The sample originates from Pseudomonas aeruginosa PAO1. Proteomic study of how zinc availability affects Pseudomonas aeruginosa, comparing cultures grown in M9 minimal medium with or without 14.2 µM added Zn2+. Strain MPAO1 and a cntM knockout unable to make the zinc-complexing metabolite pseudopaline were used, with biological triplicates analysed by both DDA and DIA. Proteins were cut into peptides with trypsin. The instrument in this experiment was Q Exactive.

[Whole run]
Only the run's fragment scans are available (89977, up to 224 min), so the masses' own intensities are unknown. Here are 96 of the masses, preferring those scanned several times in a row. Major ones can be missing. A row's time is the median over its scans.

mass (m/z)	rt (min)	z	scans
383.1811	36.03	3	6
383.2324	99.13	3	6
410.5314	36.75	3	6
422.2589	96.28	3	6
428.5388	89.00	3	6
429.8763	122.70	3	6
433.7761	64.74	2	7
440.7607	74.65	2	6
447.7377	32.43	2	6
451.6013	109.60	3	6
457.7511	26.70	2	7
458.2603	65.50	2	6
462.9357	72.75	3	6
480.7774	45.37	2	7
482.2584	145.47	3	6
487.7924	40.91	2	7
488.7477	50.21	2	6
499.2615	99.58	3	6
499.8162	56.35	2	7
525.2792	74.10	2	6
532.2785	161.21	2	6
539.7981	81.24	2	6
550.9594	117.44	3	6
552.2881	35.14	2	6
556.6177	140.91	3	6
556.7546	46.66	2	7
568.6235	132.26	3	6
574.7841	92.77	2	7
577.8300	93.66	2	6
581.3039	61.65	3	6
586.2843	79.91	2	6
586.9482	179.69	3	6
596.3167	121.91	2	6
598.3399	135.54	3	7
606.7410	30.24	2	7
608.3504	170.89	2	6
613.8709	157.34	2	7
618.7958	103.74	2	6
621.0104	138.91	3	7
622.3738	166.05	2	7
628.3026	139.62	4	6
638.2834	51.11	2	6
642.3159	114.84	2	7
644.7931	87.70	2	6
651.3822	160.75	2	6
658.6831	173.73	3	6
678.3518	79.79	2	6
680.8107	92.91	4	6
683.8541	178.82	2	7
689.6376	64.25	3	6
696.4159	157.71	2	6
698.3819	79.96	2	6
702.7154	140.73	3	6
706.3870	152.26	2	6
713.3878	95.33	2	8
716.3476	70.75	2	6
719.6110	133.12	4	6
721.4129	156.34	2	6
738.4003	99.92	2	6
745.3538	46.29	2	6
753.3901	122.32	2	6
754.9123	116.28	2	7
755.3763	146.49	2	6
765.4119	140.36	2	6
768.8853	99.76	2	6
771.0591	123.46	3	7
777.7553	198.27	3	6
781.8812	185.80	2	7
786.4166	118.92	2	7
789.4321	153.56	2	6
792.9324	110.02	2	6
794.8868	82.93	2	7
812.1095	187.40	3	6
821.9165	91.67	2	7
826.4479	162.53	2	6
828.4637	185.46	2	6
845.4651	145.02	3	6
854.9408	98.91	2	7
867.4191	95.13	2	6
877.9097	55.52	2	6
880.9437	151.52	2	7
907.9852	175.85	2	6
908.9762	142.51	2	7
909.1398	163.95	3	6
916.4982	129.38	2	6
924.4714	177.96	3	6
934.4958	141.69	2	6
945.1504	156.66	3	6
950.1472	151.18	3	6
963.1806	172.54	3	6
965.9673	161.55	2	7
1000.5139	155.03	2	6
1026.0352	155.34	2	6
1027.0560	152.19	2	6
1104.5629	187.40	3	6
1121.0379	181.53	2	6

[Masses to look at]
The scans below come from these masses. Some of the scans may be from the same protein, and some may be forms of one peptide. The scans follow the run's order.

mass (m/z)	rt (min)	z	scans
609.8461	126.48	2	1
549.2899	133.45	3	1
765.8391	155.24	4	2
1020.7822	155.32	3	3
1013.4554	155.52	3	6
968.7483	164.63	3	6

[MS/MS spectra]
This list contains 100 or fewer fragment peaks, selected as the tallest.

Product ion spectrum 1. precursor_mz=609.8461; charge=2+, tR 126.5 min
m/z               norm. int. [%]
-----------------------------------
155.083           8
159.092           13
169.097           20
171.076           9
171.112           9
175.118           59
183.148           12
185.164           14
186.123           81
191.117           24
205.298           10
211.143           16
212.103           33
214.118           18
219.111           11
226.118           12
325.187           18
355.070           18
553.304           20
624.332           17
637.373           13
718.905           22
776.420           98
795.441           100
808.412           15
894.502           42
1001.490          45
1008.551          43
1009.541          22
Top hit: LPNVGTTIFTR
Reliability: 99%
Peak annotations: 175.118 is y1; 183.148 is a2; 211.143 is b2; 325.187 is b3; 553.304 is y10²⁺; 637.373 is y5; 795.441 is y7; 894.502 is y8; 1008.551 is y9

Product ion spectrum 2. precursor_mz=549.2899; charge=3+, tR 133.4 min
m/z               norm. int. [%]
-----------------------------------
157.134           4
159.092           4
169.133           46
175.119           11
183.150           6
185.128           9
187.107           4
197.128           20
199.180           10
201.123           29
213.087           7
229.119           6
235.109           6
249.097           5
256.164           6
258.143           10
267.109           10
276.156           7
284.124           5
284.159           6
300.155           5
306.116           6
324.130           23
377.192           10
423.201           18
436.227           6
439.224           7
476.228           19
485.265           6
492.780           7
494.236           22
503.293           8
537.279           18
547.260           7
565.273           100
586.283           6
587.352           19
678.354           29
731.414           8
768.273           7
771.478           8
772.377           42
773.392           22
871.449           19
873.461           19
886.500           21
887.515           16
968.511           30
Top hit: EHGVAAIPVSVFYEK
Reliability: 99%
Peak annotations: 157.134 is internal-AI-CO; 169.133 is internal-PV-CO; 185.128 is internal-AI; 187.107 is internal-VS; 197.128 is internal-PV; 249.097 is b2-H2O; 256.164 is internal-AAI; 258.143 is y2-H2O; 267.109 is b2; 276.156 is y2; 284.159 is internal-PVS; 306.116 is b3-H2O; 324.130 is b3; 423.201 is b4; 436.227 is y7²⁺; 439.224 is y3; 476.228 is b5-H2O; 494.236 is b5; 537.279 is a6; 547.260 is b6-H2O; 565.273 is b6; 586.283 is y4; 678.354 is b7; 772.377 is y6; 871.449 is y7; 968.511 is y8

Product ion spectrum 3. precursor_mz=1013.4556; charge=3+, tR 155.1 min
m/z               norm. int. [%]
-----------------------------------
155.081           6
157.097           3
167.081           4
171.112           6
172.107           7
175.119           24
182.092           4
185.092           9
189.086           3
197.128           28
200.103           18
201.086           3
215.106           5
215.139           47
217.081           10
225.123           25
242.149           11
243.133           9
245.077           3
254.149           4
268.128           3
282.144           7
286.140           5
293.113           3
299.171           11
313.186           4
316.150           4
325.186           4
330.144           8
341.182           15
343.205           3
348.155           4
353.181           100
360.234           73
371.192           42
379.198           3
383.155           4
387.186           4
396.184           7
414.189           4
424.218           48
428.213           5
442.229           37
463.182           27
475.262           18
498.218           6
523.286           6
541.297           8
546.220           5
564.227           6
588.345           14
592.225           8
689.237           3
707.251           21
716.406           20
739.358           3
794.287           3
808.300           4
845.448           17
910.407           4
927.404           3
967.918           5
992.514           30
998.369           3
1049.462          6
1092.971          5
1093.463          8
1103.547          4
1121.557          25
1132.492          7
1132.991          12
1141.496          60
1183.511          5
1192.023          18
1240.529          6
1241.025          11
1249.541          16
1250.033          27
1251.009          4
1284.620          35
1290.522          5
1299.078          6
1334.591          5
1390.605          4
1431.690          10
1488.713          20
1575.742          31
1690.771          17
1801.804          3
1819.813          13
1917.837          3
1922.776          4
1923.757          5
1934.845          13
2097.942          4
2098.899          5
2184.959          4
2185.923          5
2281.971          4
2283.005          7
Top hit: EIQAVDTPSYDEDSGFYEFEQLDGKR
Reliability: 99%
Peak annotations: 157.097 is internal-PS-CO; 167.081 is internal-PS-H2O; 171.112 is internal-AV; 172.107 is y3-NH3²⁺; 175.119 is y1; 185.092 is internal-PS; 189.086 is internal-DT-CO; 200.103 is internal-QA; 215.139 is a2; 217.081 is internal-DT; 225.123 is b2-H2O; 242.149 is internal-IQ; 243.133 is b2; 245.077 is internal-DE; 286.140 is internal-AVD; 293.113 is internal-YE; 299.171 is internal-QAV; 313.186 is internal-IQA; 316.150 is internal-VDT; 330.144 is internal-PSY-H2O; 343.205 is y3-NH3; 348.155 is internal-PSY; 353.181 is b3-H2O; 360.234 is y3; 371.192 is b3; 387.186 is internal-AVDT; 424.218 is b4-H2O; 442.229 is b4; 463.182 is internal-PSYD; 475.262 is y4; 523.286 is b5-H2O; 541.297 is b5; 588.345 is y5; 592.225 is internal-PSYDE; 707.251 is internal-PSYDED; 716.406 is y6; 739.358 is b7-H2O; 845.448 is y7; 910.407 is y15²⁺; 967.918 is y16²⁺; 992.514 is y8; 1049.462 is y17²⁺; 1092.971 is y18²⁺; 1103.547 is y9-H2O; 1121.557 is y9; 1132.492 is y19-H2O²⁺; 1132.991 is y19-NH3²⁺; 1141.496 is y19²⁺; 1183.511 is y20-NH3²⁺; 1192.023 is y20²⁺; 1240.529 is y21-H2O²⁺; 1241.025 is y21-NH3²⁺; 1249.541 is y21²⁺; 1250.033 is y21²⁺ isotope; 1284.620 is y10; 1299.078 is y22²⁺; 1334.591 is y23²⁺; 1431.690 is y11; 1488.713 is y12; 1575.742 is y13; 1690.771 is y14; 1801.804 is y15-H2O; 1819.813 is y15; 1934.845 is y16; 2184.959 is y18; 2281.971 is y19

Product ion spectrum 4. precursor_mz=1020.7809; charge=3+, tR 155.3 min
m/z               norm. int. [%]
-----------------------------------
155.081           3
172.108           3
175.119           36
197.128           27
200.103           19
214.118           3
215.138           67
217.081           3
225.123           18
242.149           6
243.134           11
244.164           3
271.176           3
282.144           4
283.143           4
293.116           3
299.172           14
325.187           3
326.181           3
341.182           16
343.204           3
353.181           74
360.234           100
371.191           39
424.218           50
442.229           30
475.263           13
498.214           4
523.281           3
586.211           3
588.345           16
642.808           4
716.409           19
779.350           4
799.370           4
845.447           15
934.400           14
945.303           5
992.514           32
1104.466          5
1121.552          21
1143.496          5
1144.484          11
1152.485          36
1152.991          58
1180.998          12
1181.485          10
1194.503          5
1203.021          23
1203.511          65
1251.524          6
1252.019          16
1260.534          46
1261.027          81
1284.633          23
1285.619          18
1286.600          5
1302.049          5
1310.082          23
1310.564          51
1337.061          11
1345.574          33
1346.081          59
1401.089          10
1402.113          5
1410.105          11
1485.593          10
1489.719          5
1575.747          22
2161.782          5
Compared with scan 3, the neutral mass is about 21.98 Da heavier. The peaks in common include that scan's y4, y5, y6, y7, y8, y9, y10 and y13. Moved by the same mass, divided by the ion's charge: scan 3's y19²⁺ to 1152.485, y20²⁺ to 1203.021, y21²⁺ to 1260.534, y23²⁺ to 1345.574.
Top hit: EIQAVDTPSYDEDSGFYEFEQLDGKR and a sodium ion in place of a proton (+21.982 Da), position not fixed by the fragments
Reliability: 90%
Peak annotations: 172.108 is y3-NH3²⁺; 175.119 is y1; 200.103 is internal-QA; 215.138 is a2; 217.081 is internal-DT; 225.123 is b2-H2O; 242.149 is internal-IQ; 243.134 is b2; 299.172 is internal-QAV; 353.181 is b3-H2O; 360.234 is y3; 371.191 is b3; 424.218 is b4-H2O; 442.229 is b4; 475.263 is y4; 523.281 is b5-H2O; 588.345 is y5; 642.808 is y10²⁺; 716.409 is y6; 845.447 is y7; 992.514 is y8; 1121.552 is y9; 1143.496 is y19-H2O²⁺; 1152.485 is y19²⁺; 1152.991 is y19²⁺ isotope; 1194.503 is y20-NH3²⁺; 1203.021 is y20²⁺; 1251.524 is y21-H2O²⁺; 1252.019 is y21-NH3²⁺; 1260.534 is y21²⁺; 1261.027 is y21²⁺ isotope; 1284.633 is y10; 1337.061 is y23-NH3²⁺; 1345.574 is y23²⁺; 1346.081 is y23²⁺ isotope; 1401.089 is y24-NH3²⁺; 1485.593 is b13; 1575.747 is y13

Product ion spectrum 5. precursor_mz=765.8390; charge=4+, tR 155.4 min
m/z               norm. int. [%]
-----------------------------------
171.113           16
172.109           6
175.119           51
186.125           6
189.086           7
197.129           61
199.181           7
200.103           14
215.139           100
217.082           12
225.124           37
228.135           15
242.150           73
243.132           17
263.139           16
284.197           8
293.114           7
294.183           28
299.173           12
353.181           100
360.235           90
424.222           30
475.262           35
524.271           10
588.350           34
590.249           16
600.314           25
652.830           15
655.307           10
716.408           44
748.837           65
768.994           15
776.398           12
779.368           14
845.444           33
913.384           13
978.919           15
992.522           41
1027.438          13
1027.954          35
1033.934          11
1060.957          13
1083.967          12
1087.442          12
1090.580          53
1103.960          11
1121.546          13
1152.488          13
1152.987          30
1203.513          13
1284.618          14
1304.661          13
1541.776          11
The same neutral mass as scan 4, at another charge and at about the same time. Recurring here: that scan's y4, y5, y6, y7, y8, y9, y10 and y19²⁺.
Top hit: EIQAVDTPSYDEDSGFYEFEQLDGKR plus a sodium ion in place of a proton (+21.982 Da), site not determined
Reliability: 90%
Peak annotations: 171.113 is internal-AV; 172.109 is y3-NH3²⁺; 175.119 is y1; 186.125 is internal-GK; 189.086 is internal-DT-CO; 200.103 is internal-QA; 215.139 is a2; 217.082 is internal-DT; 225.124 is b2-H2O; 242.150 is internal-IQ; 243.132 is b2; 293.114 is internal-YE; 299.173 is internal-QAV; 353.181 is b3-H2O; 360.235 is y3; 424.222 is b4-H2O; 475.262 is y4; 524.271 is b5-NH3; 588.350 is y5; 716.408 is y6; 779.368 is y13-H2O²⁺; 845.444 is y7; 978.919 is y16²⁺; 992.522 is y8; 1103.960 is y18²⁺; 1121.546 is y9; 1152.488 is y19²⁺; 1152.987 is y19²⁺ isotope; 1284.618 is y10

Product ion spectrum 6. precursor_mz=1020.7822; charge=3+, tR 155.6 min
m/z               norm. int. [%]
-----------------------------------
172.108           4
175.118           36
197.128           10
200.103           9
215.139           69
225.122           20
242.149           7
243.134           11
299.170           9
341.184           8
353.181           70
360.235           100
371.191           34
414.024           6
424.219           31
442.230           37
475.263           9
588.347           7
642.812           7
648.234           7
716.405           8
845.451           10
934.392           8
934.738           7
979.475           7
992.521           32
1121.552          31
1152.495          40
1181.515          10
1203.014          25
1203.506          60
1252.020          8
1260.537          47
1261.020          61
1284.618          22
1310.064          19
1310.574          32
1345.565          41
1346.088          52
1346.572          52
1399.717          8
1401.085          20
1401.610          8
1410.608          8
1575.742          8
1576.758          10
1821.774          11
Same neutral mass as scan 5, in a different charge state and at about the same time. Recurring here: scan 5's y4, y5, y6, y7, y8, y9, y10 and y19²⁺.
Top hit: EIQAVDTPSYDEDSGFYEFEQLDGKR + a sodium ion in place of a proton (+21.982 Da) (site open)
Reliability: 90%
Peak annotations: 172.108 is y3-NH3²⁺; 175.118 is y1; 200.103 is internal-QA; 215.139 is a2; 225.122 is b2-H2O; 242.149 is internal-IQ; 243.134 is b2; 299.170 is internal-QAV; 353.181 is b3-H2O; 360.235 is y3; 371.191 is b3; 424.219 is b4-H2O; 442.230 is b4; 475.263 is y4; 588.347 is y5; 642.812 is y10²⁺; 716.405 is y6; 845.451 is y7; 992.521 is y8; 1121.552 is y9; 1152.495 is y19²⁺; 1203.014 is y20²⁺; 1203.506 is y20²⁺ isotope; 1252.020 is y21-NH3²⁺; 1260.537 is y21²⁺; 1284.618 is y10; 1310.064 is y22²⁺; 1310.574 is y22²⁺ isotope; 1345.565 is y23²⁺; 1401.085 is y24-NH3²⁺; 1575.742 is y13; 1576.758 is y13 isotope

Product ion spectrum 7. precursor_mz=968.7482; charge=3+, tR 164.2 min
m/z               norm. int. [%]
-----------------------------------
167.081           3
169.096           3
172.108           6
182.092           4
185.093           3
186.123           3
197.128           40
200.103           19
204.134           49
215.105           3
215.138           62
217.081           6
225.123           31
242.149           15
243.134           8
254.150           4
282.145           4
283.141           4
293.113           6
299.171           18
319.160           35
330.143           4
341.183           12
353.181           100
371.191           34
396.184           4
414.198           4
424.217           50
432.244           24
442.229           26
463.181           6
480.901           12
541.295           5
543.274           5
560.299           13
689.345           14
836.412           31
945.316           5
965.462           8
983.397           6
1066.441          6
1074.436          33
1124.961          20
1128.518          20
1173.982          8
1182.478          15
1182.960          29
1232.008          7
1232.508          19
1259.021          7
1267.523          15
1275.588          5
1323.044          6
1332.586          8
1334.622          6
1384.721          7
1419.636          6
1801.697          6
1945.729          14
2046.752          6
Against scan 4, the neutral mass is about 156.10 Da lighter. Recurring here: scan 4's b2, b3 and b4. Moved by the same mass: that scan's y3 to 204.134 (y2 here), y4 to 319.160 (y3 here), y5 to 432.244 (y4 here), y6 to 560.299 (y5 here), y7 to 689.345 (y6 here).
Top hit: EIQAVDTPSYDEDSGFYEFEQLDGK + a sodium ion in place of a proton (+21.982 Da) (site open)
Reliability: 90%
Peak annotations: 167.081 is internal-PS-H2O; 172.108 is internal-QA-CO; 185.093 is internal-PS; 186.123 is y2-H2O; 200.103 is internal-QA; 204.134 is y2; 215.138 is a2; 217.081 is internal-DT; 225.123 is b2-H2O; 242.149 is internal-IQ; 243.134 is b2; 293.113 is internal-YE; 299.171 is internal-QAV; 319.160 is y3; 353.181 is b3-H2O; 371.191 is b3; 414.198 is internal-QAVD; 424.217 is b4-H2O; 432.244 is y4; 442.229 is b4; 541.295 is b5; 543.274 is y5-NH3; 560.299 is y5; 689.345 is y6; 836.412 is y7; 965.462 is y8; 1074.436 is y18²⁺; 1124.961 is y19²⁺; 1128.518 is y9; 1182.478 is y20²⁺; 1232.008 is y21²⁺; 1232.508 is y21²⁺ isotope; 1259.021 is y22-NH3²⁺; 1267.523 is y22²⁺; 1275.588 is y10; 1323.044 is y23-NH3²⁺; 1419.636 is y12

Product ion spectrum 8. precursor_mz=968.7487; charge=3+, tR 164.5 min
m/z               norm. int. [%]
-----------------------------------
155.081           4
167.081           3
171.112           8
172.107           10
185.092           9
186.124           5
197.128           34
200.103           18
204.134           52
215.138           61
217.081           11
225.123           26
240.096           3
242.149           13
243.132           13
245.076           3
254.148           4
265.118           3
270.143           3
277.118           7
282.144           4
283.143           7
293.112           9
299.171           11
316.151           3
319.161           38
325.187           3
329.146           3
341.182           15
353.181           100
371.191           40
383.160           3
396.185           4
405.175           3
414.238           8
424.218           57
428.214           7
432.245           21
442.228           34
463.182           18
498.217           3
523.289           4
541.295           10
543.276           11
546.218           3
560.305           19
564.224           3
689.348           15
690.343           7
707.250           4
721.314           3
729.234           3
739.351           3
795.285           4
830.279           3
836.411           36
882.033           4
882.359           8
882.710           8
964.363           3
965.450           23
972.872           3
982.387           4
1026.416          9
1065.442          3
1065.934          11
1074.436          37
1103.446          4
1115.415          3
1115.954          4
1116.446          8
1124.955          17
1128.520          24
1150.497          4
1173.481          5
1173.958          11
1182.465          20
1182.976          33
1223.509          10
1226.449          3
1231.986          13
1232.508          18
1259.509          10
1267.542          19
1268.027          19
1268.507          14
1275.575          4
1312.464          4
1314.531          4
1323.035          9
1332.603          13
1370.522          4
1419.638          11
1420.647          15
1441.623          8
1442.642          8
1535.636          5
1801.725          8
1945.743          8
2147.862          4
Same precursor as scan 7 and at about the same time. Recurring here: scan 7's y9, y10, y12, y18²⁺, y19²⁺, y20²⁺, y21²⁺ and y22²⁺.
Top hit: EIQAVDTPSYDEDSGFYEFEQLDGK with a sodium ion in place of a proton (+21.982 Da); the site is not settled
Reliability: 90%
Peak annotations: 167.081 is internal-PS-H2O; 171.112 is internal-AV; 172.107 is internal-QA-CO; 185.092 is internal-PS; 186.124 is y2-H2O; 200.103 is internal-QA; 204.134 is y2; 215.138 is a2; 217.081 is internal-DT; 225.123 is b2-H2O; 242.149 is internal-IQ; 243.132 is b2; 245.076 is internal-ED; 265.118 is internal-YE-CO; 277.118 is internal-EF; 293.112 is internal-YE; 299.171 is internal-QAV; 316.151 is internal-VDT; 319.161 is y3; 353.181 is b3-H2O; 371.191 is b3; 405.175 is internal-FEQ; 414.238 is y4-H2O; 424.218 is b4-H2O; 432.245 is y4; 442.228 is b4; 523.289 is b5-H2O; 541.295 is b5; 543.276 is y5-NH3; 560.305 is y5; 689.348 is y6; 729.234 is internal-PSYD(+21.98)ED; 739.351 is b7-H2O; 836.411 is y7; 965.450 is y8; 982.387 is y16²⁺; 1065.442 is y18-H2O²⁺; 1065.934 is y18-NH3²⁺; 1074.436 is y18²⁺; 1115.954 is y19-H2O²⁺; 1116.446 is y19-NH3²⁺; 1124.955 is y19²⁺; 1128.520 is y9; 1173.481 is y20-H2O²⁺; 1173.958 is y20-NH3²⁺; 1182.465 is y20²⁺; 1182.976 is y20²⁺ isotope; 1223.509 is b11-H2O; 1231.986 is y21²⁺; 1267.542 is y22²⁺; 1275.575 is y10; 1323.035 is y23-NH3²⁺; 1332.603 is y11; 1419.638 is y12; 1420.647 is y12 isotope; 1945.743 is y16-H2O; 2147.862 is y18

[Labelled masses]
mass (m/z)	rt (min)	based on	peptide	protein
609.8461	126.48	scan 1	LPNVGTTIFTR	Probable aminotransferase (Q9HXJ9)
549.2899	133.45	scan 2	EHGVAAIPVSVFYEK	Probable aminotransferase (Q9HXJ9)
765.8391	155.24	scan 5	EIQAVDTPSYDEDSGFYEFEQLDGKR with a sodium ion in place of a proton (+21.982 Da) (unlocalised)	Lipoprotein YgdI/YgdR-like SH3-like domain-containing protein (G3XCW5)
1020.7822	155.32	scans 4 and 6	EIQAVDTPSYDEDSGFYEFEQLDGKR with a sodium ion in place of a proton (+21.982 Da) (unlocalised)	Lipoprotein YgdI/YgdR-like SH3-like domain-containing protein (G3XCW5)
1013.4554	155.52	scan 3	EIQAVDTPSYDEDSGFYEFEQLDGKR	Lipoprotein YgdI/YgdR-like SH3-like domain-containing protein (G3XCW5)
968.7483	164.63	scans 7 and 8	EIQAVDTPSYDEDSGFYEFEQLDGK, carrying a sodium ion in place of a proton (+21.982 Da) at an undetermined site	Lipoprotein YgdI/YgdR-like SH3-like domain-containing protein (G3XCW5)

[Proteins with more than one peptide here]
- Scans 1 and 2: 2 peptides of Probable aminotransferase (PA3798, Q9HXJ9). These scans cover residues 6-16 and 339-353 of its 382 residues.
- Scans 3, 4, 5, 6, 7 and 8: 2 peptides of Lipoprotein YgdI/YgdR-like SH3-like domain-containing protein (PA3031, G3XCW5). These scans cover residues 34-59 of its 73 residues.